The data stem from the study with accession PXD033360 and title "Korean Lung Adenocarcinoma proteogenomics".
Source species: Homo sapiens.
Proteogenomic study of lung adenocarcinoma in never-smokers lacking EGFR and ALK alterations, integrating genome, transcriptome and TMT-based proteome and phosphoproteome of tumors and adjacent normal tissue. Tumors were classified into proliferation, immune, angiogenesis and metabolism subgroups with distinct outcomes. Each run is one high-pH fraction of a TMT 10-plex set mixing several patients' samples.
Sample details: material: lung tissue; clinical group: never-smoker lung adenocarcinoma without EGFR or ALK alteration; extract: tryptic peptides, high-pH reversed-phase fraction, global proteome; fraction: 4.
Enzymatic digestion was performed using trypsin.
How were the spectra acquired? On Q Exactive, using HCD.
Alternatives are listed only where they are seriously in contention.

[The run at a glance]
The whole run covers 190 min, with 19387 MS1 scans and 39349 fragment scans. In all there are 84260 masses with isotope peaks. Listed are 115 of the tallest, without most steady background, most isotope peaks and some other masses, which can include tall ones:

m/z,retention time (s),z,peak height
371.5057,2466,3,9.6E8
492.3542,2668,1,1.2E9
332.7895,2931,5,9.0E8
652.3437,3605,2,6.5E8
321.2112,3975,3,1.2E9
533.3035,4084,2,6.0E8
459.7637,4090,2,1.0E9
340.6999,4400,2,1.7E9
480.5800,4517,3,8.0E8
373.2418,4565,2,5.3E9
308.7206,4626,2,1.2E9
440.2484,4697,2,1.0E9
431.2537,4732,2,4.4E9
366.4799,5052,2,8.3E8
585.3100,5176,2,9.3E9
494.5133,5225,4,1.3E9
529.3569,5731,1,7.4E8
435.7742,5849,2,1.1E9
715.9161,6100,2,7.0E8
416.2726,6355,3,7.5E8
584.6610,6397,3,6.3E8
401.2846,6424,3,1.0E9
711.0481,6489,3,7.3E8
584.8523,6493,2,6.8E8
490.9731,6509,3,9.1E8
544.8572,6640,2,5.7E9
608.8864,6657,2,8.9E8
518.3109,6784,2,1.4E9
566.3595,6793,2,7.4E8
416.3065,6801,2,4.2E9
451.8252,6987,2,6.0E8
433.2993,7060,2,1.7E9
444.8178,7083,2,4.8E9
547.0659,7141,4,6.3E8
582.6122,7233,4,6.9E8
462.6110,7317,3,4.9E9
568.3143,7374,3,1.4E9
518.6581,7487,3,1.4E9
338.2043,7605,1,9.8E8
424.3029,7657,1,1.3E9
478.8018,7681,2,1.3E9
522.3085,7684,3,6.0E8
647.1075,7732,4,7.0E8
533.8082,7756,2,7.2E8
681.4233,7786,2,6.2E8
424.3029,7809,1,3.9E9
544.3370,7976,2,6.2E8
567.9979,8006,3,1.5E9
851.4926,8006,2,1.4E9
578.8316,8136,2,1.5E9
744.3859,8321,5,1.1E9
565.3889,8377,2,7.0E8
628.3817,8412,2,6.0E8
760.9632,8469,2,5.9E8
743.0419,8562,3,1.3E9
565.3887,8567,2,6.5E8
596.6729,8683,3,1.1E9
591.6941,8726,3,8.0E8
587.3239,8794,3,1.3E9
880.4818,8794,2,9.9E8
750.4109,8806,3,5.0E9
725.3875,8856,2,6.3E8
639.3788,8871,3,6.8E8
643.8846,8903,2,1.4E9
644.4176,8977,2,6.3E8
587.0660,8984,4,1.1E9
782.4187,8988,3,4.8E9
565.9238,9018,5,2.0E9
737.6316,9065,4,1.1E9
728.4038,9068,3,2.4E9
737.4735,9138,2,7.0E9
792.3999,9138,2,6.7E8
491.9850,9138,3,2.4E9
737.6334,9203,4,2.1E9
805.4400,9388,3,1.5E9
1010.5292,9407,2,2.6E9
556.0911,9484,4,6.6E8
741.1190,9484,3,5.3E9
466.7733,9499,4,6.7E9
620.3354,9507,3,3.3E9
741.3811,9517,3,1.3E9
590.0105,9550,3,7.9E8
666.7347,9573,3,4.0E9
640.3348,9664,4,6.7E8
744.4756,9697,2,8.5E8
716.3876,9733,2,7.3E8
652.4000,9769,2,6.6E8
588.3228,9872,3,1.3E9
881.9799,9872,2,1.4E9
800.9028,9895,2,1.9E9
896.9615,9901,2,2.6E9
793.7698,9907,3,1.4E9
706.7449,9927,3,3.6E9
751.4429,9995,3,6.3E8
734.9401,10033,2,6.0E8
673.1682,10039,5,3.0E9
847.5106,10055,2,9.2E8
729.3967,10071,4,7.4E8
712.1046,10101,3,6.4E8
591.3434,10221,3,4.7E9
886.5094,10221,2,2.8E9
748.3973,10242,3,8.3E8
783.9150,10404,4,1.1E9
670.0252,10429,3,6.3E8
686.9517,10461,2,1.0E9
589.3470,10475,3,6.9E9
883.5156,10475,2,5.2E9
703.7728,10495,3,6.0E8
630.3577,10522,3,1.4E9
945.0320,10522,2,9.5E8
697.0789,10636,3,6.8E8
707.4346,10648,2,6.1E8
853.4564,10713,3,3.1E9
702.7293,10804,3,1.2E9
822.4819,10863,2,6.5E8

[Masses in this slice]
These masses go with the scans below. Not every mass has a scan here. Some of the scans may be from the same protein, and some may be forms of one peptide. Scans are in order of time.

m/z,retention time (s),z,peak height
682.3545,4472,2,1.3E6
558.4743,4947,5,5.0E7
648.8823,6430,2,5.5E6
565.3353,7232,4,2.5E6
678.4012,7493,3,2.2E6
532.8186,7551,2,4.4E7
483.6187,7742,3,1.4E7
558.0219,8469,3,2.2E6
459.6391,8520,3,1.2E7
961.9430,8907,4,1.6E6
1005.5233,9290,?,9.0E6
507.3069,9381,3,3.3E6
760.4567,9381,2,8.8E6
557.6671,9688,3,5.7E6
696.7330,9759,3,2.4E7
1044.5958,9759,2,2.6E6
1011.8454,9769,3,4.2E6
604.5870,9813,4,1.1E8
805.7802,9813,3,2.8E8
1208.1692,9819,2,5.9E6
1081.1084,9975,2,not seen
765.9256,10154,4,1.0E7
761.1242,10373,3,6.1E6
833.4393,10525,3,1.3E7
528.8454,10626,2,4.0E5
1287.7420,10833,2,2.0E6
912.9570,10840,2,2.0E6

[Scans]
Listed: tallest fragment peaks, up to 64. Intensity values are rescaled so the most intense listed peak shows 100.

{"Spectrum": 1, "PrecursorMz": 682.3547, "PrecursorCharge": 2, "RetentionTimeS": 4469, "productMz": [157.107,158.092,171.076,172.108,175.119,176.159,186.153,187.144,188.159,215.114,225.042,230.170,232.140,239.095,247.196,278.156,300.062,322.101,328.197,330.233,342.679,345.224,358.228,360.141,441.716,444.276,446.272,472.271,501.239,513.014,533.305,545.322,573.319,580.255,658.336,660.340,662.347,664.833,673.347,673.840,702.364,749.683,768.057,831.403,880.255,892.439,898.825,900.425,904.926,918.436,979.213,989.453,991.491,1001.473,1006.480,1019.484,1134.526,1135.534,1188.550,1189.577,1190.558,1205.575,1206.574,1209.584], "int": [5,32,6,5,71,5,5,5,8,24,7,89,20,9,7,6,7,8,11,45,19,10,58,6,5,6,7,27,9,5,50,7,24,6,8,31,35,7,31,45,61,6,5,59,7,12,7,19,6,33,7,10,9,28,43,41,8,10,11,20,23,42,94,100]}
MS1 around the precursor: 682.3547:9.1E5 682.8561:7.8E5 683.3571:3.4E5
Matches:
1. [+229.1629]-QNTEESTIGR (0.99)
Interpreted peaks: 230.170 = intact tag; 175.119 = y1; 702.364 = b4; 831.403 = b5; 358.228 = b1; 533.305 = y5; 673.840 = parent-NH3(2+); 330.233 = a1; 1006.480 = y9; 1019.484 = b7; 662.347 = y6; 918.436 = b6; 158.092 = y1-NH3; 673.347 = parent-H2O(2+); 1001.473 = b7-H2O; 472.271 = b2; 573.319 = b3; 215.114 = y2-NH3; 232.140 = y2; 900.425 = b6-H2O; 892.439 = y8; 328.197 = y3-NH3; 345.224 = y3; 989.453 = y9-NH3; 991.491 = a7; 446.272 = y4; 545.322 = a3; 360.141 = internal-TEE; 444.276 = a2; 157.107 = y1-H2O

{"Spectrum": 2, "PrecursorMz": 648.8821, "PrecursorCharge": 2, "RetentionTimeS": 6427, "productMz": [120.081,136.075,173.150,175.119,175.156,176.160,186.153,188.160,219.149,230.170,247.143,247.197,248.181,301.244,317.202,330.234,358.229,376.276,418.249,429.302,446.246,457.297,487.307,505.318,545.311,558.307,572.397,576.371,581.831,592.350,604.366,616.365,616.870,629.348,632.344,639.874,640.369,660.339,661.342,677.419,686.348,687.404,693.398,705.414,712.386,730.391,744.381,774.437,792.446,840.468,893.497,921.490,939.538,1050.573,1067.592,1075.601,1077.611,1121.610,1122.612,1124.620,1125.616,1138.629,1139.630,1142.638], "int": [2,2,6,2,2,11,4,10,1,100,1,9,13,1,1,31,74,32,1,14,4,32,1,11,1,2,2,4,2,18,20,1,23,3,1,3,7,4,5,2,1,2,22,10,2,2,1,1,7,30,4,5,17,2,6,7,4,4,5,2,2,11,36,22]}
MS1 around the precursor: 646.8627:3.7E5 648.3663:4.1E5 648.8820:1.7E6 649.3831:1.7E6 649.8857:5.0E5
Matches:
1. [+229.1629]-QVFTSEK[+229.1629] (0.99)
Interpreted peaks: 230.170 = intact tag; 358.229 = b1; 376.276 = y1; 457.297 = b2; 330.234 = a1; 840.468 = y5; 693.398 = y4; 604.366 = b3; 592.350 = y3; 939.538 = y6; 429.302 = a2; 505.318 = y2; 705.414 = b4; 792.446 = b5; 640.369 = parent-NH3(2+); 921.490 = b6; 576.371 = a3; 893.497 = a6; 639.874 = parent-H2O(2+); 677.419 = a4; 687.404 = b4-H2O; 120.081 = imm F; 774.437 = b5-H2O; 247.143 = internal-VF; 219.149 = internal-VF-CO; 487.307 = y2-H2O

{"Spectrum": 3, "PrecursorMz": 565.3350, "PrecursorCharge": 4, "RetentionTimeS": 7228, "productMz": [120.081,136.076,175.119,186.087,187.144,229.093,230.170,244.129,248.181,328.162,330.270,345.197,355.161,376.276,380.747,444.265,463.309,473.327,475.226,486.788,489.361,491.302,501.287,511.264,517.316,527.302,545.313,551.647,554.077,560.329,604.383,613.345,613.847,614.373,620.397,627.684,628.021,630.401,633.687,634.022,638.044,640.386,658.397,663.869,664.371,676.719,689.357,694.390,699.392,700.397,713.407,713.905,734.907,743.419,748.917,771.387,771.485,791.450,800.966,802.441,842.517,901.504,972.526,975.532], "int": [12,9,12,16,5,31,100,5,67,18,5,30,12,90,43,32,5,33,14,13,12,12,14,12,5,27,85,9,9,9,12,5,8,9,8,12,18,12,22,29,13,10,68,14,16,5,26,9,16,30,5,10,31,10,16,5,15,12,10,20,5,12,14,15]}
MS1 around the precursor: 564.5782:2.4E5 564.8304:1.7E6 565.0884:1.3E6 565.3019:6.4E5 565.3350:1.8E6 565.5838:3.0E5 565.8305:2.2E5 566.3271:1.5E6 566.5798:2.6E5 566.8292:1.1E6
Matches:
1. [+229.1629]-DVTILAATNRPDRIDK[+229.1629] at M+2 (0.99)
Interpreted peaks: 230.170 = intact tag; 376.276 = y1; 545.313 = b3; 658.397 = b4; 380.747 = y4(2+); 444.265 = b2; 734.907 = y11-NH3(2+); 345.197 = b1; 527.302 = b3-H2O; 628.021 = b15(3+) isotope; 748.917 = b12(2+); 664.371 = y9-NH3(2+) isotope; 699.392 = y10-NH3(2+); 771.485 = b5; 663.869 = y9-NH3(2+); 638.044 = y15(3+); 486.788 = y6(2+); 627.684 = b15(3+); 791.450 = y12-NH3(2+); 491.302 = y2; 630.401 = a4; 604.383 = y3; 743.419 = y11(2+); 640.386 = b4-H2O; 560.329 = parent-H2O(4+); 551.647 = b13(3+); 613.847 = y8-NH3(2+) isotope; 613.345 = y8-NH3(2+); 244.129 = internal-AAT; 842.517 = b6; 517.316 = a3

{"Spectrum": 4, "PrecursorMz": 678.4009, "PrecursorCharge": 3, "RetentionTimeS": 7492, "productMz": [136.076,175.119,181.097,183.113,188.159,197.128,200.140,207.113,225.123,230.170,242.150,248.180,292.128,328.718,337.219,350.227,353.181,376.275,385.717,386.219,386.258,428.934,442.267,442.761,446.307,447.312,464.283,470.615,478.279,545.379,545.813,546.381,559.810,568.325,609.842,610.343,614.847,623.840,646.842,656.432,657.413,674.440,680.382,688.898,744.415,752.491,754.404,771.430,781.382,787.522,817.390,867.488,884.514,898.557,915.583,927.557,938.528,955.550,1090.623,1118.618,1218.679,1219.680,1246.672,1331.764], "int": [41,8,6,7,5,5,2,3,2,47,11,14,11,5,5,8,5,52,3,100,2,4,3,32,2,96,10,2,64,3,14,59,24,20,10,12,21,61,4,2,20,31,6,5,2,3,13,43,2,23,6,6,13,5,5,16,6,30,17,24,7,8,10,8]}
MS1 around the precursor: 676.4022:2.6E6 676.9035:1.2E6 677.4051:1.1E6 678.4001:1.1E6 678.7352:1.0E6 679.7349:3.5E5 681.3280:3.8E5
Matches:
1. [+229.1629]-RAQADLAYQLQVAK[+229.1629] (0.99)
Interpreted peaks: 386.219 = b5(2+); 447.312 = y2; 478.279 = b7(2+); 623.840 = b9(2+); 546.381 = y3; 376.275 = y1; 230.170 = intact tag; 771.430 = b5; 136.076 = imm Y; 442.761 = b6(2+); 674.440 = y4; 955.550 = b7; 559.810 = b8(2+); 1118.618 = b8; 787.522 = y5; 657.413 = y4-NH3; 1090.623 = a8; 927.557 = a7; 884.514 = b6; 754.404 = b5-NH3; 242.150 = internal-QL; 292.128 = internal-YQ; 1246.672 = b9; 1219.680 = a9 isotope; 1218.679 = a9; 867.488 = b6-NH3; 938.528 = b7-NH3; 680.382 = b10(2+); 915.583 = y6; 898.557 = y6-NH3; 656.432 = y4-H2O; 744.415 = b11(2+)

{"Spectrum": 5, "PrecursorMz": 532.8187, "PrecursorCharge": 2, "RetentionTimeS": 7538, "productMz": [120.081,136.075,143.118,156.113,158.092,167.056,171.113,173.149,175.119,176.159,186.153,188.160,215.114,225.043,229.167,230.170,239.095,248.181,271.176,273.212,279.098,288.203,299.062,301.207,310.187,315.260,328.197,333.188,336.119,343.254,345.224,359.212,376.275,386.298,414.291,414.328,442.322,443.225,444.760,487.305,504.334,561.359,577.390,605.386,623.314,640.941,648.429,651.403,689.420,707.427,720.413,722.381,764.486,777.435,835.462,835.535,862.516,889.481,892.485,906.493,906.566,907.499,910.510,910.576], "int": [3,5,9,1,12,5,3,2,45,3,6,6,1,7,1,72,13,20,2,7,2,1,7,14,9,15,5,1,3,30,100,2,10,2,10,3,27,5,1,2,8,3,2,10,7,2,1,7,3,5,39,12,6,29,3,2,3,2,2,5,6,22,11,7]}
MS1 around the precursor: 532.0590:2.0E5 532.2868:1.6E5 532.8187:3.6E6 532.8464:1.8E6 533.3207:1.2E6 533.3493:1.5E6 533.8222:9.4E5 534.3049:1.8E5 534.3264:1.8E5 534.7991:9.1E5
Matches:
1. [+229.1629]-LVYDGIR (0.99)
Interpreted peaks: 345.224 = y3; 230.170 = intact tag; 175.119 = y1; 720.413 = b4; 343.254 = b1; 777.435 = b5; 442.322 = b2; 315.260 = a1; 158.092 = y1-NH3; 722.381 = y6; 605.386 = b3; 143.118 = internal-GI-CO; 623.314 = y5; 443.225 = y4-NH3; 328.197 = y3-NH3; 136.075 = imm Y; 336.119 = internal-YDG; 171.113 = internal-GI; 414.328 = a2; 279.098 = internal-YD; 271.176 = y2-NH3; 577.390 = a3; 288.203 = y2

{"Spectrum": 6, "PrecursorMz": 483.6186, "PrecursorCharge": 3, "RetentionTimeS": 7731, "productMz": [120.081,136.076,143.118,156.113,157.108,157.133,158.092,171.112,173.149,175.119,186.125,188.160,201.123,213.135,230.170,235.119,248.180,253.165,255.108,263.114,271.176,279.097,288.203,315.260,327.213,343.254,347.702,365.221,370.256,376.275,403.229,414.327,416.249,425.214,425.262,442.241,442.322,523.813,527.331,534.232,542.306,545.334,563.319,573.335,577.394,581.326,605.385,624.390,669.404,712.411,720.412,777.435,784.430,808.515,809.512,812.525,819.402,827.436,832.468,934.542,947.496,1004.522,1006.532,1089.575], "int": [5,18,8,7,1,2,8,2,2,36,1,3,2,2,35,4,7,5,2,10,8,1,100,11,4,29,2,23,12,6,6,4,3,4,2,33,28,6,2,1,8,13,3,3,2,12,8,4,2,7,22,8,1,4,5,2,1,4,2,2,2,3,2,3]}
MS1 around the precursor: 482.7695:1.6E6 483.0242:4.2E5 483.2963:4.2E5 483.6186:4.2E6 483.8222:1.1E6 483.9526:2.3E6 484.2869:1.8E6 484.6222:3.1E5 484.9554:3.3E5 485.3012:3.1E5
Relative to scan 5, the neutral mass is about 384.21 Da heavier. The peaks in common include scan 5's b1, b2, b3, b4, b5, y1 and y2.
Matches:
1. [+229.1629]-LVYDGIRDIR (0.99)
Interpreted peaks: 288.203 = y2; 175.119 = y1; 230.170 = intact tag; 442.241 = internal-DGIR; 343.254 = b1; 442.322 = b2; 365.221 = y6(2+); 720.412 = b4; 136.076 = imm Y; 581.326 = b8(2+); 315.260 = a1; 777.435 = b5; 158.092 = y1-NH3; 542.306 = y4-NH3; 143.118 = internal-GI-CO; 271.176 = y2-NH3; 605.385 = b3; 712.411 = y6-NH3; 523.813 = b7(2+); 403.229 = y3; 414.327 = a2; 327.213 = internal-GIR; 827.436 = y7-NH3; 1089.575 = y9-NH3; 577.394 = a3; 171.112 = internal-GI; 157.108 = y1-H2O; 279.097 = internal-YD

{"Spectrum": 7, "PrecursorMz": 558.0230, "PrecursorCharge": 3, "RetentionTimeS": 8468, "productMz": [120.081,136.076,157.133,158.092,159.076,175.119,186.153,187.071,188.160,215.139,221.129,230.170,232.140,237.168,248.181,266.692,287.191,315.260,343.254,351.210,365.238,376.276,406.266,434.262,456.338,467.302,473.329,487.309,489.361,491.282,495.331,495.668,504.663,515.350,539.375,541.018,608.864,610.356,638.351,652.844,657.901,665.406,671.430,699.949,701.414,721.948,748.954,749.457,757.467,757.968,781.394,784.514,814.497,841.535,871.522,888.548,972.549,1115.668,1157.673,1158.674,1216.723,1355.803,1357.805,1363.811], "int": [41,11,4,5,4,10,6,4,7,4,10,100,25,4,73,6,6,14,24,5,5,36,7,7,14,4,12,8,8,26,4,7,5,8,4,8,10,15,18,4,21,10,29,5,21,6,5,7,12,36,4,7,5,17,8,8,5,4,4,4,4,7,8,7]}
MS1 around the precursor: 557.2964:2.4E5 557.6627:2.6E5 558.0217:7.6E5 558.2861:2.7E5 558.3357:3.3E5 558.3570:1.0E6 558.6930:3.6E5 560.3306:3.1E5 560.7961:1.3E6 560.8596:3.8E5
Matches:
1. [+229.1629]-LLTNLGLGERK[+229.1629] (0.99)
Interpreted peaks: 230.170 = intact tag; 376.276 = y1; 671.430 = b4; 343.254 = b1; 701.414 = y4-NH3; 841.535 = b6; 315.260 = a1; 456.338 = b2; 665.406 = y10(2+); 608.864 = y9(2+); 888.548 = y6; 871.522 = y6-NH3; 515.350 = y2-NH3; 784.514 = b5; 266.692 = y2(2+); 814.497 = y5-NH3; 351.210 = y4-NH3(2+); 539.375 = b3-H2O; 1216.723 = y9; 1115.668 = y8

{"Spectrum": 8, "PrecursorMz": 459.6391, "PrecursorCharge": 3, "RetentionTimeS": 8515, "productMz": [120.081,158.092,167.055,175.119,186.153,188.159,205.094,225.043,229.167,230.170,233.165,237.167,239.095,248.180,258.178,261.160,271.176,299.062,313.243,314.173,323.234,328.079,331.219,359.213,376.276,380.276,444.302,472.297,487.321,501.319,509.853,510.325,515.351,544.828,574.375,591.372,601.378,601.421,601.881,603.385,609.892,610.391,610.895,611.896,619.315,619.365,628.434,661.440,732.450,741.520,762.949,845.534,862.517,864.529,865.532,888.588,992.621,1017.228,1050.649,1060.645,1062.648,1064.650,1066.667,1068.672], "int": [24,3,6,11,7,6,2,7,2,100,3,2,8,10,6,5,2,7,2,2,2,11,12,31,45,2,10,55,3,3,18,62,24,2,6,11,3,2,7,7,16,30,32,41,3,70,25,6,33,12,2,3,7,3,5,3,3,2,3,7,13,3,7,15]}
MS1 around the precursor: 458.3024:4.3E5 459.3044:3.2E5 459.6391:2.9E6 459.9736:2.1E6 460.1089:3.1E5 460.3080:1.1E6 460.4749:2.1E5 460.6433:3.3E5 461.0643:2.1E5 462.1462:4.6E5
Matches:
1. [+229.1629]-ELFLLRK[+229.1629] (0.98)
Interpreted peaks: 230.170 = intact tag; 619.365 = b3; 472.297 = b2; 376.276 = y1; 732.450 = b4; 359.213 = b1; 628.434 = y3-NH3; 515.351 = y2-NH3; 120.081 = imm F; 509.853 = y6(2+); 331.219 = a1; 741.520 = y4-NH3; 591.372 = a3; 444.302 = a2; 258.178 = y2-NH3(2+); 261.160 = internal-LF; 845.534 = b5; 233.165 = internal-LF-CO; 888.588 = y5-NH3; 501.319 = b6(2+); 323.234 = y3(2+)

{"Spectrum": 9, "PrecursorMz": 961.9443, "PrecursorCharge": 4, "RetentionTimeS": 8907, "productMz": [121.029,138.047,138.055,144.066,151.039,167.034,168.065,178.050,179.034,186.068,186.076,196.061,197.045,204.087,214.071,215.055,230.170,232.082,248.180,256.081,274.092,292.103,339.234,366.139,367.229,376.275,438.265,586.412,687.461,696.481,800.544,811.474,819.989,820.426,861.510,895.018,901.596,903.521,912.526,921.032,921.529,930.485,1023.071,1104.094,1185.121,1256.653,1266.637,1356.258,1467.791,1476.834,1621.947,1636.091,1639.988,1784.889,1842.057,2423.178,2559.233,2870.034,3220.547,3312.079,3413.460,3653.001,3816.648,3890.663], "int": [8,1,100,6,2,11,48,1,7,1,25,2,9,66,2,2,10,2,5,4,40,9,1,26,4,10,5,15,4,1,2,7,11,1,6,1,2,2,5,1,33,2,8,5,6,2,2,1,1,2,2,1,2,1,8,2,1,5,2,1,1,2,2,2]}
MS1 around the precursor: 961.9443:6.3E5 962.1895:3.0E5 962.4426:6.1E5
Matches:
1. [+229.1629]-HAN[+2204.7724]WTLTPLK[+229.1629] at M+1 (0.90)
Interpreted peaks: 138.055 = HexNAc fragment oxonium; 204.087 = HexNAc oxonium; 168.065 = HexNAc-2H2O oxonium; 274.092 = NeuAc-H2O oxonium; 921.529 = Y1(2+); 366.139 = HexHexNAc oxonium; 186.076 = HexNAc-H2O oxonium; 586.412 = y3; 819.989 = Y0(2+); 230.170 = intact tag; 376.275 = y1; 292.103 = NeuAc oxonium; 1842.057 = Y1; 1023.071 = Y2(2+); 144.066 = HexNAc fragment oxonium; 1185.121 = Y4(2+); 1104.094 = Y3(2+); 438.265 = b2; 687.461 = y4; 367.229 = b1; 800.544 = y5; 901.596 = y6; 339.234 = a1

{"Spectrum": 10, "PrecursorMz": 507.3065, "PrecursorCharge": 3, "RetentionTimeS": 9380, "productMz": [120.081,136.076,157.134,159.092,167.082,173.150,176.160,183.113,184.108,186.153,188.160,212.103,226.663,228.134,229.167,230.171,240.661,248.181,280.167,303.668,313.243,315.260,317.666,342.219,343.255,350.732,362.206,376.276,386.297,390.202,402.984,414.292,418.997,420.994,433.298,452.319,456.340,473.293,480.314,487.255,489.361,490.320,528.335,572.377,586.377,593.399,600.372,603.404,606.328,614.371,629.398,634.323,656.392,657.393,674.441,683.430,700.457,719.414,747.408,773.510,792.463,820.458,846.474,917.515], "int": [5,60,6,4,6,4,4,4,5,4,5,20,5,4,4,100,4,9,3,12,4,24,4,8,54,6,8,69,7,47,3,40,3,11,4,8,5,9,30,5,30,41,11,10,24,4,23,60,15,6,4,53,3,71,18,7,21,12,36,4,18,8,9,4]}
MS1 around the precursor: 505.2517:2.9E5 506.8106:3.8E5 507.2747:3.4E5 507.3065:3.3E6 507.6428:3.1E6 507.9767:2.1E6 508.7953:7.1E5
Matches:
1. [+229.1629]-C[+57.0215]PFIVALNK[+229.1629] (0.99)
Interpreted peaks: 230.171 = intact tag; 376.276 = y1; 603.404 = y3; 634.323 = b3; 390.202 = b1; 490.320 = y2; 747.408 = b4; 586.377 = y3-NH3; 674.441 = y4; 606.328 = a3; 719.414 = a4; 846.474 = b5; 473.293 = y2-NH3; 362.206 = a1; 120.081 = imm F; 487.255 = b2; 773.510 = y5; 917.515 = b6

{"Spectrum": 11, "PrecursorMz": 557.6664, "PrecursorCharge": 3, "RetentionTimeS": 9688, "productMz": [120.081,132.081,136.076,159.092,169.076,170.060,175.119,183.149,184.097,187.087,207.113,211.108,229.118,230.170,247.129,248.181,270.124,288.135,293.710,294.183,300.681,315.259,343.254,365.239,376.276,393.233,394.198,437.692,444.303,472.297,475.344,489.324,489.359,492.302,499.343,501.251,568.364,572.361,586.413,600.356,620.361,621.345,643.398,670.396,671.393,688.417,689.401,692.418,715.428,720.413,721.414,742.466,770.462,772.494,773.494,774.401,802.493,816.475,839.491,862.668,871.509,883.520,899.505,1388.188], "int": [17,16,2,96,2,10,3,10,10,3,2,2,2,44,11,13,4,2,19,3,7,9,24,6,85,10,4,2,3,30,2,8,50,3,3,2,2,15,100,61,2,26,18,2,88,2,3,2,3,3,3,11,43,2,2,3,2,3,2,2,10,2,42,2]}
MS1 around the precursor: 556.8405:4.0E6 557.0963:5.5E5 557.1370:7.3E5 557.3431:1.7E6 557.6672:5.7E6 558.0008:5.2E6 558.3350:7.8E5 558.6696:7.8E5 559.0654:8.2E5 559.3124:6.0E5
Matches:
1. [+229.1629]-LEQAVEWPLK[+229.1629] (0.99)
Interpreted peaks: 586.413 = y3; 159.092 = imm W; 671.393 = b4; 376.276 = y1; 600.356 = b3; 489.359 = y2; 230.170 = intact tag; 770.462 = b5; 899.505 = b6; 472.297 = b2; 343.254 = b1; 293.710 = y3(2+); 643.398 = a4; 572.361 = a3; 742.466 = a5; 871.509 = a6; 315.259 = a1; 444.303 = a2; 772.494 = y4; 229.118 = internal-VE; 211.108 = internal-VE-H2O; 883.520 = y5-H2O

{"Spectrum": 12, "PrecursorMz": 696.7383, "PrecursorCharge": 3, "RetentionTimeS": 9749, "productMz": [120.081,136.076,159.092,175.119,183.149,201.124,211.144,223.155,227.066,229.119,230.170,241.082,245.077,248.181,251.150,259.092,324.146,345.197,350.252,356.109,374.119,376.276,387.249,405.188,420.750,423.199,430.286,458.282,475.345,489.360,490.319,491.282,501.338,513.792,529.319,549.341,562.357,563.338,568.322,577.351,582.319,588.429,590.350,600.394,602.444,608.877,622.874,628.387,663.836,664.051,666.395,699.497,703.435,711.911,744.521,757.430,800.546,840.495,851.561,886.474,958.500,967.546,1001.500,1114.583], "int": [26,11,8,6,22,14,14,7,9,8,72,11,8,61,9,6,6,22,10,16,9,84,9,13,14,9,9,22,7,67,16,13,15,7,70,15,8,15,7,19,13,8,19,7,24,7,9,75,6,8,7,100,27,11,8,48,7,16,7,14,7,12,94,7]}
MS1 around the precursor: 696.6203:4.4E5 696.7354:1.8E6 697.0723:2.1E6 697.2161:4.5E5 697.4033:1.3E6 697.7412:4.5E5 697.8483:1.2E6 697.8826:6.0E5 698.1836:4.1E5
Matches:
1. [+229.1629]-DIAVEEDLSSTPLLK[+229.1629] (0.90)
Interpreted peaks: 699.497 = y4; 1001.500 = b7; 376.276 = y1; 628.387 = b4; 230.170 = intact tag; 529.319 = b3; 489.360 = y2; 757.430 = b5; 602.444 = y3; 458.282 = b2; 345.197 = b1; 183.149 = internal-PL-CO; 356.109 = internal-EED-H2O; 886.474 = b6; 201.124 = internal-LS; 211.144 = internal-PL; 241.082 = internal-EE-H2O; 350.252 = y4(2+); 227.066 = internal-ED-H2O; 374.119 = internal-EED; 430.286 = a2; 229.119 = internal-VE; 245.077 = internal-ED; 800.546 = y5; 1114.583 = b8; 600.394 = a4; 259.092 = internal-EE

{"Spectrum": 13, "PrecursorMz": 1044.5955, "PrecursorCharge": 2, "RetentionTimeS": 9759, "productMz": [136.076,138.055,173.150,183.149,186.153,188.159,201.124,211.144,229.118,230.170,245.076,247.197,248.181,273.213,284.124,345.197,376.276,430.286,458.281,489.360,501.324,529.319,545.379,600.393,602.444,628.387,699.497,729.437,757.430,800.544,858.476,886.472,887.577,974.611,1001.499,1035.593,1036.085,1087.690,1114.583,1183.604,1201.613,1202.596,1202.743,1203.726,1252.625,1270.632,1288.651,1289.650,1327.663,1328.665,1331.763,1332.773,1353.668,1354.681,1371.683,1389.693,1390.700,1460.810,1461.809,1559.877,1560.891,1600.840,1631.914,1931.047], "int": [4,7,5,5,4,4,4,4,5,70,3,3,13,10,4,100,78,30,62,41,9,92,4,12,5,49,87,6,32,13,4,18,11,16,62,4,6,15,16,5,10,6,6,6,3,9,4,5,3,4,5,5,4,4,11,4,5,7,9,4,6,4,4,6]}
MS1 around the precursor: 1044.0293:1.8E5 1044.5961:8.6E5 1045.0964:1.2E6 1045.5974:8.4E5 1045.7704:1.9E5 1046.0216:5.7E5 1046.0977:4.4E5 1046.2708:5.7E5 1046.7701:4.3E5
Same neutral mass as scan 12, at another charge and at about the same time. Shared peaks include scan 12's b6, b7, b8, y1, y2, y3, y4 and y5.
Matches:
1. [+229.1629]-DIAVEEDLSSTPLLK[+229.1629] (0.99)
Interpreted peaks: 345.197 = b1; 529.319 = b3; 699.497 = y4; 376.276 = y1; 230.170 = intact tag; 458.281 = b2; 1001.499 = b7; 628.387 = b4; 489.360 = y2; 757.430 = b5; 430.286 = a2; 886.472 = b6; 974.611 = y7; 1114.583 = b8; 1087.690 = y8; 800.544 = y5; 600.393 = a4; 887.577 = y6; 1371.683 = b11-H2O; 1201.613 = b9; 501.324 = a3; 1461.809 = y11 isotope; 1270.632 = b10-H2O; 1460.810 = y11; 1036.085 = parent-NH3(2+); 1560.891 = y12 isotope; 729.437 = a5; 1332.773 = y10 isotope; 1390.700 = b11 isotope; 1331.763 = y10; 183.149 = internal-PL-CO; 1289.650 = b10 isotope; 602.444 = y3; 229.118 = internal-VE; 1183.604 = b9-H2O; 1559.877 = y12; 201.124 = internal-LS; 1035.593 = parent-H2O(2+); 1389.693 = b11; 1288.651 = b10; 211.144 = internal-PL; 858.476 = a6; 245.076 = internal-ED

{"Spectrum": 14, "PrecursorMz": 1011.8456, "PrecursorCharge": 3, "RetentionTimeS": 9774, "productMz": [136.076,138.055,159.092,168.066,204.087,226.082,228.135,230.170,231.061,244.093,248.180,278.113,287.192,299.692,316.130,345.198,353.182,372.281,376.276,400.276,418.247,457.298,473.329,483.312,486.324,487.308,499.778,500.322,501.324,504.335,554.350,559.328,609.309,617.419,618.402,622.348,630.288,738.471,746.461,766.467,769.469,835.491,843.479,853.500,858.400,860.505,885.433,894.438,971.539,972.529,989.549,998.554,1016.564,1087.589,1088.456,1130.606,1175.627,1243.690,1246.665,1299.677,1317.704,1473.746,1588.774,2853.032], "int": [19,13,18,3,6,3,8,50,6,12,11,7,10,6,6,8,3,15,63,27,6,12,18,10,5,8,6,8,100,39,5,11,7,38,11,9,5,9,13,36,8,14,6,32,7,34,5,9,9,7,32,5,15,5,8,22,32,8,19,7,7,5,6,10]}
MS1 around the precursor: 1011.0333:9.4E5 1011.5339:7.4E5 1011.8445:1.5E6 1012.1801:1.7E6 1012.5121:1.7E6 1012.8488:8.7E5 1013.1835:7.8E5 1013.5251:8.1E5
Matches:
1. [+229.1629]-GLTPPASYNLDDDQAAWENELQK[+229.1629] (0.99)
Interpreted peaks: 501.324 = b3; 376.276 = y1; 230.170 = intact tag; 504.335 = y2; 617.419 = y3; 766.467 = b6; 860.505 = y5; 1175.627 = y7; 853.500 = b7; 989.549 = y6; 400.276 = b2; 1130.606 = b9; 136.076 = imm Y; 1246.665 = y8; 159.092 = imm W; 473.329 = a3; 1016.564 = b8; 372.281 = a2; 835.491 = b7-H2O; 746.461 = y4; 244.093 = internal-DQ; 483.312 = b3-H2O; 287.192 = b1; 738.471 = a6; 971.539 = y6-H2O; 487.308 = y2-NH3; 228.135 = internal-NL; 1243.690 = b10; 972.529 = y6-NH3; 278.113 = internal-YN; 1317.704 = y9; 1588.774 = b13; 843.479 = y5-NH3; 231.061 = internal-DD; 316.130 = internal-WE; 1473.746 = b12; 998.554 = b8-H2O; 630.288 = internal-PPASYN; 486.324 = y2-H2O; 353.182 = internal-PPAS

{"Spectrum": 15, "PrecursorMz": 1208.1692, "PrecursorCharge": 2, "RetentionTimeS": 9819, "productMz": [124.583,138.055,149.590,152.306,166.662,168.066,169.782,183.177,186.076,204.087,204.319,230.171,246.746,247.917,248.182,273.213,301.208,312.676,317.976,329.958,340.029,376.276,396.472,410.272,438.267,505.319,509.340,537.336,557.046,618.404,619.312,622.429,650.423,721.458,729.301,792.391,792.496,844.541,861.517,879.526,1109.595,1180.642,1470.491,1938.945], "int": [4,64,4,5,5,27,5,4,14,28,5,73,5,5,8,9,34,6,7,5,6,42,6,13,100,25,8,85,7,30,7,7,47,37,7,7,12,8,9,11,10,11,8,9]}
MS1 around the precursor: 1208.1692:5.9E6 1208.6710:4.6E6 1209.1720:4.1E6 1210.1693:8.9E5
Matches:
1. [+229.1629]-AHVLAASVEQATENFLEK[+229.1629] (0.99)
Interpreted peaks: 438.267 = b2; 537.336 = b3; 230.171 = intact tag; 650.423 = b4; 376.276 = y1; 721.458 = b5; 301.208 = b1; 618.404 = y3; 505.319 = y2; 410.272 = a2; 792.496 = b6; 1180.642 = y8; 879.526 = b7; 861.517 = b7-H2O; 273.213 = a1; 509.340 = a3; 622.429 = a4

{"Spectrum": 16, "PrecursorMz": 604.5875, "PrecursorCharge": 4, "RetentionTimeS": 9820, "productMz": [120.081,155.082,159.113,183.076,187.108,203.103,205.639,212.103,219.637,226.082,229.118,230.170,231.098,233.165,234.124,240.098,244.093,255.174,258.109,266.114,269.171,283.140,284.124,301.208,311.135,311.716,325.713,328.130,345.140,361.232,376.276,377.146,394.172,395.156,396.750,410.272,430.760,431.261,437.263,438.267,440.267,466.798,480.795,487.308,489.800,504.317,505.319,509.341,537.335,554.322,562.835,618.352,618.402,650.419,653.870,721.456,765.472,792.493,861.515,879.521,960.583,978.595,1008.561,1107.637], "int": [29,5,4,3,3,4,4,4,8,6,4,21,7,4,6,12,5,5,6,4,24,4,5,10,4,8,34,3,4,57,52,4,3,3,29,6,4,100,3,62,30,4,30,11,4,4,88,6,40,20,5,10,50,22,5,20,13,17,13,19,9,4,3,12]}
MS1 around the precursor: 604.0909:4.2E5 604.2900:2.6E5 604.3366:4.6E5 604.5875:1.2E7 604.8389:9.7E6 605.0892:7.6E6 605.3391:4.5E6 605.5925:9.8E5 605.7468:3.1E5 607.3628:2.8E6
The same neutral mass as scan 15, at another charge and at about the same time. Shared peaks include scan 15's b3, b4, b5, b6, b7, y1, y2 and y3.
Matches:
1. [+229.1629]-AHVLAASVEQATENFLEK[+229.1629] (0.85)
2. [+229.1629]-AHVLAASVEQATNEFLEK[+229.1629] (0.10)
Two adjacent residues could be the other way round.
Interpreted peaks, assuming the first: 431.261 = b7-H2O(2+); 505.319 = y2; 438.267 = b2; 361.232 = b5(2+); 376.276 = y1; 618.402 = y3; 537.335 = b3; 325.713 = b4(2+); 440.267 = b7(2+); 480.795 = b8-H2O(2+); 396.750 = b6(2+); 120.081 = imm F; 269.171 = b3(2+); 650.419 = b4; 230.170 = intact tag; 721.456 = b5; 554.322 = b9(2+); 879.521 = b7; 792.493 = b6; 765.472 = y4; 861.515 = b7-H2O; 1107.637 = b9; 240.098 = internal-EQ-H2O; 487.308 = y2-H2O; 301.208 = b1; 618.352 = b10(2+); 960.583 = b8-H2O; 219.637 = b2(2+); 231.098 = internal-TE; 258.109 = internal-EQ; 226.082 = internal-EN-H2O; 509.341 = a3; 410.272 = a2; 653.870 = b11(2+); 244.093 = internal-EN; 978.595 = b8; 159.113 = internal-SV-CO; 203.103 = internal-TE-CO; 229.118 = internal-VE; 345.140 = internal-TEN; 489.800 = b8(2+); 187.108 = internal-SV; 1008.561 = y6

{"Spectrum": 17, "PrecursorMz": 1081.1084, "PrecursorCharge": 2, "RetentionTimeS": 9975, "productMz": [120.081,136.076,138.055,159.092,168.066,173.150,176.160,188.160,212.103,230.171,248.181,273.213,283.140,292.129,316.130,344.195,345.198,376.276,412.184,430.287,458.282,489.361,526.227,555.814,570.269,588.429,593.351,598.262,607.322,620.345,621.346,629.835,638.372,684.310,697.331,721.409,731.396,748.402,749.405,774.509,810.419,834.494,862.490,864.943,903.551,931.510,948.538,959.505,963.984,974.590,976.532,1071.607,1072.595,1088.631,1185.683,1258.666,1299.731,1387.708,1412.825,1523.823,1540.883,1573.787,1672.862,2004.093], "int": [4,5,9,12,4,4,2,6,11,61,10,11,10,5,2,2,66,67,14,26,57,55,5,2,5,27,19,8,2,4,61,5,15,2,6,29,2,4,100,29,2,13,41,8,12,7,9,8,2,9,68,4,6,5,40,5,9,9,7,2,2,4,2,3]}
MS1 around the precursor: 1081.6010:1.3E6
Matches:
1. [+229.1629]-DLYQLNPNAEWVIK[+229.1629] (0.99)
Interpreted peaks: 749.405 = b4; 976.532 = b6; 376.276 = y1; 345.198 = b1; 230.171 = intact tag; 621.346 = b3; 458.282 = b2; 489.361 = y2; 862.490 = b5; 1185.683 = y8; 721.409 = a4; 774.509 = y4; 588.429 = y3; 430.287 = a2; 593.351 = y8(2+); 412.184 = internal-PNAE; 834.494 = a5; 159.092 = imm W; 903.551 = y5; 212.103 = internal-NP; 283.140 = internal-PNA; 974.590 = y6; 1387.708 = b10; 1299.731 = y9; 948.538 = a6; 598.262 = internal-PNAEW; 959.505 = b6-NH3; 1412.825 = y10; 1072.595 = parent-NH3(2+); 697.331 = internal-PNAEWV; 1088.631 = y7; 136.076 = imm Y; 1258.666 = b9; 292.129 = internal-YQ; 1573.787 = b11; 1071.607 = y7-NH3; 316.130 = internal-EW; 1540.883 = y11; 1672.862 = b12; 731.396 = b4-H2O

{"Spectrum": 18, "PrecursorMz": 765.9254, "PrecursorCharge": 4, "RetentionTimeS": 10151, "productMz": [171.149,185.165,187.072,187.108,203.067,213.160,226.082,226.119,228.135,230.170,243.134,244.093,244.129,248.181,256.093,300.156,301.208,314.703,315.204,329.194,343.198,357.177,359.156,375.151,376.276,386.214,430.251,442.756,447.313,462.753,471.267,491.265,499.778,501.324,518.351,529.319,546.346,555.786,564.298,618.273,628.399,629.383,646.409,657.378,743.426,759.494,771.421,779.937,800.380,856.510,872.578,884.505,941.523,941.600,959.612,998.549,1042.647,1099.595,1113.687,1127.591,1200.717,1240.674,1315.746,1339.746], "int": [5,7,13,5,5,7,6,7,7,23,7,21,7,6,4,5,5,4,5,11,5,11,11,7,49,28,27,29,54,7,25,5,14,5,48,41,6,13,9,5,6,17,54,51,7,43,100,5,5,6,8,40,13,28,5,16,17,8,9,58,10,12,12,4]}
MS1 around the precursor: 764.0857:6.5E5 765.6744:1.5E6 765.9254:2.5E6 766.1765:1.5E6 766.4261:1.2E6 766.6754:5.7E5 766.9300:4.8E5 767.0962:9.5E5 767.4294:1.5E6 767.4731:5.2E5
Matches:
1. [+229.1629]-AEVQNLGGELVVSGVDSAM[+15.9949]SLIQAAK[+229.1629] (0.99)
Interpreted peaks: 771.421 = b5; 1127.591 = b9; 646.409 = y4; 447.313 = y2; 657.378 = b4; 376.276 = y1; 518.351 = y3; 759.494 = y5; 529.319 = b3; 884.505 = b6; 941.600 = y7-H2O; 430.251 = b2; 230.170 = intact tag; 244.093 = internal-GGE; 1042.647 = y8-CH4SO; 629.383 = y4-NH3; 998.549 = b8; 941.523 = b7; 187.072 = internal-GE; 1240.674 = b10; 1315.746 = y11-CH4SO; 359.156 = internal-SGVD; 357.177 = internal-EVQ; 1200.717 = y10-CH4SO; 1113.687 = y9-CH4SO; 1099.595 = a9; 872.578 = y6; 244.129 = internal-VSG; 228.135 = internal-VQ; 743.426 = a5; 213.160 = internal-LV; 243.134 = internal-EL; 185.165 = internal-LV-CO; 226.119 = internal-VSG-H2O; 226.082 = internal-GGE-H2O; 856.510 = a6; 628.399 = y4-H2O; 301.208 = b1; 300.156 = internal-GEL; 501.324 = a3; 187.108 = internal-VS; 343.198 = internal-VVSG; 959.612 = y7; 203.067 = internal-DS; 1339.746 = b11

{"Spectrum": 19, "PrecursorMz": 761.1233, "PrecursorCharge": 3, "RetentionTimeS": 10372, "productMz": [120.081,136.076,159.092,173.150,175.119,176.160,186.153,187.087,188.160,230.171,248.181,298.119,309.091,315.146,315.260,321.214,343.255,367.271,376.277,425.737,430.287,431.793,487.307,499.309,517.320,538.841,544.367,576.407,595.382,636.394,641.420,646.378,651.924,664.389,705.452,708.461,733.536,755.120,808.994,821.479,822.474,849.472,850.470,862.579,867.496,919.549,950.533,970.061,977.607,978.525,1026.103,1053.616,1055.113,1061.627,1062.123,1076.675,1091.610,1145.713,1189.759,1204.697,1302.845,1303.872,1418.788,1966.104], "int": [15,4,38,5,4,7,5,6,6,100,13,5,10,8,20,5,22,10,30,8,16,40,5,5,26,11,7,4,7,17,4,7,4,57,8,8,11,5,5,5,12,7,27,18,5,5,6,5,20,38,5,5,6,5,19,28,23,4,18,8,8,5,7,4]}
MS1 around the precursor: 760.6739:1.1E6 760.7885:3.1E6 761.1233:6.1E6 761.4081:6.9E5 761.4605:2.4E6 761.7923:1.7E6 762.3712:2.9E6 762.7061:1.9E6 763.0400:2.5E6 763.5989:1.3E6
Matches:
1. [+229.1629]-LSSFWQLIVDEK[+229.1629]K[+229.1629] at M+1 (0.99)
Interpreted peaks: 230.171 = intact tag; 664.389 = b4; 431.793 = y3(2+); 978.525 = b6; 159.092 = imm W; 376.277 = y1; 1076.675 = y5; 850.470 = b5; 517.320 = b3; 1091.610 = b7; 343.255 = b1; 977.607 = y4; 315.260 = a1; 1189.759 = y6; 862.579 = y3; 636.394 = a4; 430.287 = b2; 120.081 = imm F; 822.474 = a5; 733.536 = y2; 538.841 = y5(2+); 367.271 = y2(2+); 1204.697 = b8; 315.146 = internal-WQ; 1302.845 = y7; 646.378 = b4-H2O; 595.382 = y6(2+); 1418.788 = b10; 950.533 = a6; 808.994 = y9(2+); 499.309 = b3-H2O; 487.307 = internal-EK[+229.1629]; 755.120 = parent-NH3(3+); 651.924 = y7(2+)

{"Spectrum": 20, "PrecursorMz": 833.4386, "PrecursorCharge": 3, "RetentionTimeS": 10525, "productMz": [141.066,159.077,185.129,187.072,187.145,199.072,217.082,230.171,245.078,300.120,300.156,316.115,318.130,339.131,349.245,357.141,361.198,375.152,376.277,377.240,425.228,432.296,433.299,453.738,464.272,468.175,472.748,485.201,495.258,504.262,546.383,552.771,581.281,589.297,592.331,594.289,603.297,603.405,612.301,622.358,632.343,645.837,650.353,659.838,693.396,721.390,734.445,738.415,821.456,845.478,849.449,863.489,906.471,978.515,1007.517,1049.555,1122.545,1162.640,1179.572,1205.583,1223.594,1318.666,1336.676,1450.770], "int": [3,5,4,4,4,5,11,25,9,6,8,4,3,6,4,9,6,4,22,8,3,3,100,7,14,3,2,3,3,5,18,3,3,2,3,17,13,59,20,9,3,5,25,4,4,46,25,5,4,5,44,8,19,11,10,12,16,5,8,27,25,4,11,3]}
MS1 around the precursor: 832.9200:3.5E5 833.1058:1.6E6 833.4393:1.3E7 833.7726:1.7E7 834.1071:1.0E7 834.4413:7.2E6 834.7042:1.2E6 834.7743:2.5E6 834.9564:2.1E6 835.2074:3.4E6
Matches:
1. [+229.1629]-FSWAQGTDTILADEMGLGK[+229.1629] (0.99)
Interpreted peaks: 433.299 = y2; 603.405 = y4; 721.390 = b4; 849.449 = b5; 1205.583 = b9-H2O; 650.353 = b3; 230.171 = intact tag; 734.445 = y5; 1223.594 = b9; 376.277 = y1; 906.471 = b6; 546.383 = y3; 1122.545 = b8; 464.272 = b2; 1049.555 = y8; 1336.676 = b10; 217.082 = internal-TD; 978.515 = y7; 1007.517 = b7; 245.078 = internal-DE; 622.358 = a3; 863.489 = y6; 300.156 = internal-LAD; 377.240 = b1; 300.120 = internal-TDT-H2O; 199.072 = internal-TD-H2O; 1162.640 = y9; 845.478 = y6-H2O; 159.077 = internal-GT; 693.396 = a4; 375.152 = internal-GTDT; 821.456 = a5; 316.115 = internal-ADE; 187.072 = internal-AD; 185.129 = internal-LA; 1318.666 = b10-H2O; 349.245 = a1; 318.130 = internal-TDT; 632.343 = b3-H2O; 141.066 = internal-GT-H2O

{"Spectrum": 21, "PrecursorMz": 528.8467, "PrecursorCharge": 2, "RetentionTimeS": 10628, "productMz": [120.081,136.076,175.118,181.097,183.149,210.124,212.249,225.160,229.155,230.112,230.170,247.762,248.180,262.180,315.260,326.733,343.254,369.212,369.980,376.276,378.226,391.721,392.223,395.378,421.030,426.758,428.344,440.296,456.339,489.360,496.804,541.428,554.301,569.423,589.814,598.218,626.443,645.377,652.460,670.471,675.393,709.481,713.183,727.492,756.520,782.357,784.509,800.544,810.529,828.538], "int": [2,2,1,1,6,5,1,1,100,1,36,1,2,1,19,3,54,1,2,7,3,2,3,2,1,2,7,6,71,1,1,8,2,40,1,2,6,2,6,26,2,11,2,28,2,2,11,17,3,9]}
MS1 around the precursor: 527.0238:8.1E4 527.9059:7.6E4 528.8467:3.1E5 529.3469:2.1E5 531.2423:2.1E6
Matches:
1. [+229.1629]-LLLTGTPL (0.85)
2. anything else (0.15)
Interpreted peaks: 229.155 = y2; 456.339 = b2; 343.254 = b1; 569.423 = b3; 230.170 = intact tag; 727.492 = b5; 670.471 = b4; 315.260 = a1; 800.544 = a6; 709.481 = b5-H2O; 828.538 = b6; 541.428 = a3; 428.344 = a2; 652.460 = b4-H2O; 810.529 = b6-H2O; 369.212 = y4-H2O

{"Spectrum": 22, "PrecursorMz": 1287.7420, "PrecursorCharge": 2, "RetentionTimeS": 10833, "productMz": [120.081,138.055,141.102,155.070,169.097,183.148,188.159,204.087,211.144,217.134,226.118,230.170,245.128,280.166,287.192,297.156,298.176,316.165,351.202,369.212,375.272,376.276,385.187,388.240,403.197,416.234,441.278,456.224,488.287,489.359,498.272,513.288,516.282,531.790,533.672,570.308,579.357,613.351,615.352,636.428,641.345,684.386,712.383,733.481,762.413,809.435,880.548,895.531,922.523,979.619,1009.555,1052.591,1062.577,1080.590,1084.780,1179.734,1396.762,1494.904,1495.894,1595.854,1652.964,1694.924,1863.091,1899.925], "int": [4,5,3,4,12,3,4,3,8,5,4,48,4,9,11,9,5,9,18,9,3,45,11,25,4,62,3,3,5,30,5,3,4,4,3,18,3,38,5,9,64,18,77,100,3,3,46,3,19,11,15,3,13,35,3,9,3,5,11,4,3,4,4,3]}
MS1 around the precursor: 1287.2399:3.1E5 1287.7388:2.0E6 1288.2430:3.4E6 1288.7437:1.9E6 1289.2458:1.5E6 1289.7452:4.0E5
Matches:
1. [+229.1629]-GEPGAAPLSAPAFSLVFPFLK[+229.1629] (0.99)
Interpreted peaks: 733.481 = y4; 712.383 = b6; 641.345 = b5; 416.234 = b2; 230.170 = intact tag; 880.548 = y5; 376.276 = y1; 613.351 = a5; 1080.590 = b10; 489.359 = y2; 388.240 = a2; 922.523 = b8; 570.308 = b4; 684.386 = a6; 1009.555 = b9; 1062.577 = b10-H2O; 169.097 = internal-AP; 287.192 = b1; 979.619 = y6; 297.156 = internal-PGAA; 316.165 = internal-PAF; 636.428 = y3; 1179.734 = y8; 280.166 = internal-PLS-H2O; 369.212 = internal-APLS; 211.144 = internal-PL; 298.176 = internal-PLS; 1494.904 = y11; 615.352 = internal-PAFSLV; 217.134 = internal-FP-CO; 1863.091 = y15; 516.282 = internal-PAFSL; 403.197 = internal-PAFS; 226.118 = internal-PGA; 1694.924 = b16; 1595.854 = b15; 245.128 = internal-FP; 120.081 = imm F; 183.148 = internal-PL-CO; 1652.964 = y13; 1052.591 = a10; 513.288 = b3; 141.102 = internal-AP-CO; 809.435 = b7

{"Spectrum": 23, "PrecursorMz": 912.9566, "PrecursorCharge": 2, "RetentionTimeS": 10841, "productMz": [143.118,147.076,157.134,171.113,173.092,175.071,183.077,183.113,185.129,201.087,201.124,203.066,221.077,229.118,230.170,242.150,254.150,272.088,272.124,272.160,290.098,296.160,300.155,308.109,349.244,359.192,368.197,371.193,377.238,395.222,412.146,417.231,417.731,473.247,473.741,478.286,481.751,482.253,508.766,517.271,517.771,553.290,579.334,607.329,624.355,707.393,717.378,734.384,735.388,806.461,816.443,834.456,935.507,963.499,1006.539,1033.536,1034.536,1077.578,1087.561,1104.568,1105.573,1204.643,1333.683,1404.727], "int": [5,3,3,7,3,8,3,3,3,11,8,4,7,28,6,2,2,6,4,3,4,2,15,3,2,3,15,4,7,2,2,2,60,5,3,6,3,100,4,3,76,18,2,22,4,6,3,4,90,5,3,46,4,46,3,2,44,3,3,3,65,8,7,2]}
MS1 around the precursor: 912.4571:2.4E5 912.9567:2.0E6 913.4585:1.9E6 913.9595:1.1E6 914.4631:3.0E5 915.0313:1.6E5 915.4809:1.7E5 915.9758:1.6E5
Matches:
1. [+229.1629]-FTEQVEAAVEALSSD (0.99)
Interpreted peaks: 735.388 = b4; 1105.573 = b8; 963.499 = b6; 834.456 = b5; 1034.536 = b7; 229.118 = internal-VE; 607.329 = b3; 300.155 = internal-VEA; 201.087 = internal-EA; 1204.643 = b9; 175.071 = internal-SS; 201.124 = internal-LS; 171.113 = internal-AV; 221.077 = y2; 1333.683 = b10; 377.238 = b1; 230.170 = intact tag; 478.286 = b2; 707.393 = a4; 143.118 = internal-AV-CO; 806.461 = a5; 935.507 = a6; 272.124 = internal-EAA; 371.193 = internal-VEAA; 203.066 = y2-H2O; 290.098 = y3-H2O; 816.443 = b5-H2O; 157.134 = internal-AL-CO; 183.113 = internal-LS-H2O; 147.076 = internal-SS-CO; 185.129 = internal-AL; 308.109 = y3; 183.077 = internal-EA-H2O; 173.092 = internal-EA-CO; 359.192 = internal-ALSS; 1087.561 = b8-H2O; 717.378 = b4-H2O; 272.160 = internal-ALS; 1006.539 = a7; 1077.578 = a8; 242.150 = internal-AAV; 1404.727 = b11; 349.244 = a1; 254.150 = internal-ALS-H2O; 579.334 = a3

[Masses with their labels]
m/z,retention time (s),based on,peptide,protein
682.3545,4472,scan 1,[+229.1629]-QNTEESTIGR,SLC39A10
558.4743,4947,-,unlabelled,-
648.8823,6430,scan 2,[+229.1629]-QVFTSEK[+229.1629],GCN1
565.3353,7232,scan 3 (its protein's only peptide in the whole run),[+229.1629]-DVTILAATNRPDRIDK[+229.1629] at M+2,AFG2A (rests on one peptide)
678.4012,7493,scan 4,[+229.1629]-RAQADLAYQLQVAK[+229.1629],FLOT1
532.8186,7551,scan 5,[+229.1629]-LVYDGIR,CTNNA1
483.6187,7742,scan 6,[+229.1629]-LVYDGIRDIR,CTNNA1
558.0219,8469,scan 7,[+229.1629]-LLTNLGLGERK[+229.1629],SLC39A10
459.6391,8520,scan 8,[+229.1629]-ELFLLRK[+229.1629],ERC1 (or a close relative)
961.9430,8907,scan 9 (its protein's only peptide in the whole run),[+229.1629]-HAN[+2204.7724]WTLTPLK[+229.1629] at M+1,PON1 (rests on one peptide)
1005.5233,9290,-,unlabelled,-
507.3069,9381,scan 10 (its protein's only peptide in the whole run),[+229.1629]-C[+57.0215]PFIVALNK[+229.1629],EIF5B (rests on one peptide)
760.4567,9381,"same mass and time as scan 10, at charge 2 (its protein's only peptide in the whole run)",[+229.1629]-C[+57.0215]PFIVALNK[+229.1629],EIF5B (rests on one peptide)
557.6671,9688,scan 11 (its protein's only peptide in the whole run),[+229.1629]-LEQAVEWPLK[+229.1629],AFG2A (rests on one peptide)
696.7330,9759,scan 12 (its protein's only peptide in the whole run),[+229.1629]-DIAVEEDLSSTPLLK[+229.1629],NCF4 (rests on one peptide)
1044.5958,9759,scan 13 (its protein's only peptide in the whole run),[+229.1629]-DIAVEEDLSSTPLLK[+229.1629],NCF4 (rests on one peptide)
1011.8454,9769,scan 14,[+229.1629]-GLTPPASYNLDDDQAAWENELQK[+229.1629],ERC1
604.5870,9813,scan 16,[+229.1629]-AHVLAASVEQATENFLEK[+229.1629],CTNNA1
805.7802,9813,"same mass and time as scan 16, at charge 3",[+229.1629]-AHVLAASVEQATENFLEK[+229.1629],CTNNA1
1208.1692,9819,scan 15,[+229.1629]-AHVLAASVEQATENFLEK[+229.1629],CTNNA1
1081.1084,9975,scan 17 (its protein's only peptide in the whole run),[+229.1629]-DLYQLNPNAEWVIK[+229.1629],ARHGAP18 (rests on one peptide)
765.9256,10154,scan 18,[+229.1629]-AEVQNLGGELVVSGVDSAM[+15.9949]SLIQAAK[+229.1629],CTNNA1
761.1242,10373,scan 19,[+229.1629]-LSSFWQLIVDEK[+229.1629]K[+229.1629] at M+1,GCN1
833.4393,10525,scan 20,[+229.1629]-FSWAQGTDTILADEMGLGK[+229.1629],CHD4 (or a close relative)
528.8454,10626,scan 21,[+229.1629]-LLLTGTPL,CHD4 (or a close relative)
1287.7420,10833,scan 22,[+229.1629]-GEPGAAPLSAPAFSLVFPFLK[+229.1629],GCN1
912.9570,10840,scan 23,[+229.1629]-FTEQVEAAVEALSSD,CTNNA1

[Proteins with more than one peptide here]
- Scans 1 and 7: 2 peptides of Zinc transporter ZIP10 (SLC39A10, Q9ULF5). These scans cover residues 85-95 and 534-543 of its 831 residues.
- Scans 2, 19 and 22: 3 peptides of Stalled ribosome sensor GCN1 (GCN1, Q92616). These scans cover residues 510-529 and 966-986 of its 2671 residues.
- Scans 3 and 11: 2 peptides of ATPase family gene 2 protein homolog A (AFG2A, Q8NB90). These scans cover residues 639-648 and 765-780 of its 893 residues.
- Scans 5, 6, 15, 16, 18 and 23: 5 peptides of Catenin alpha-1 (CTNNA1, P35221). These scans cover residues 58-75, 587-601, 617-626 and 798-823 of its 906 residues.
- Scans 8 and 14: 2 peptides of ELKS/Rab6-interacting/CAST family member 1 (ERC1, Q8IUD2). These scans cover residues 280-286 and 1044-1066 of its 1116 residues. 1 of the peptides could also come from a close relative.
- Scans 20 and 21: 2 peptides of Chromodomain-helicase-DNA-binding protein 4 (CHD4, Q14839). These scans cover residues 739-757 and 898-905 of its 1912 residues. Each could also come from a close relative.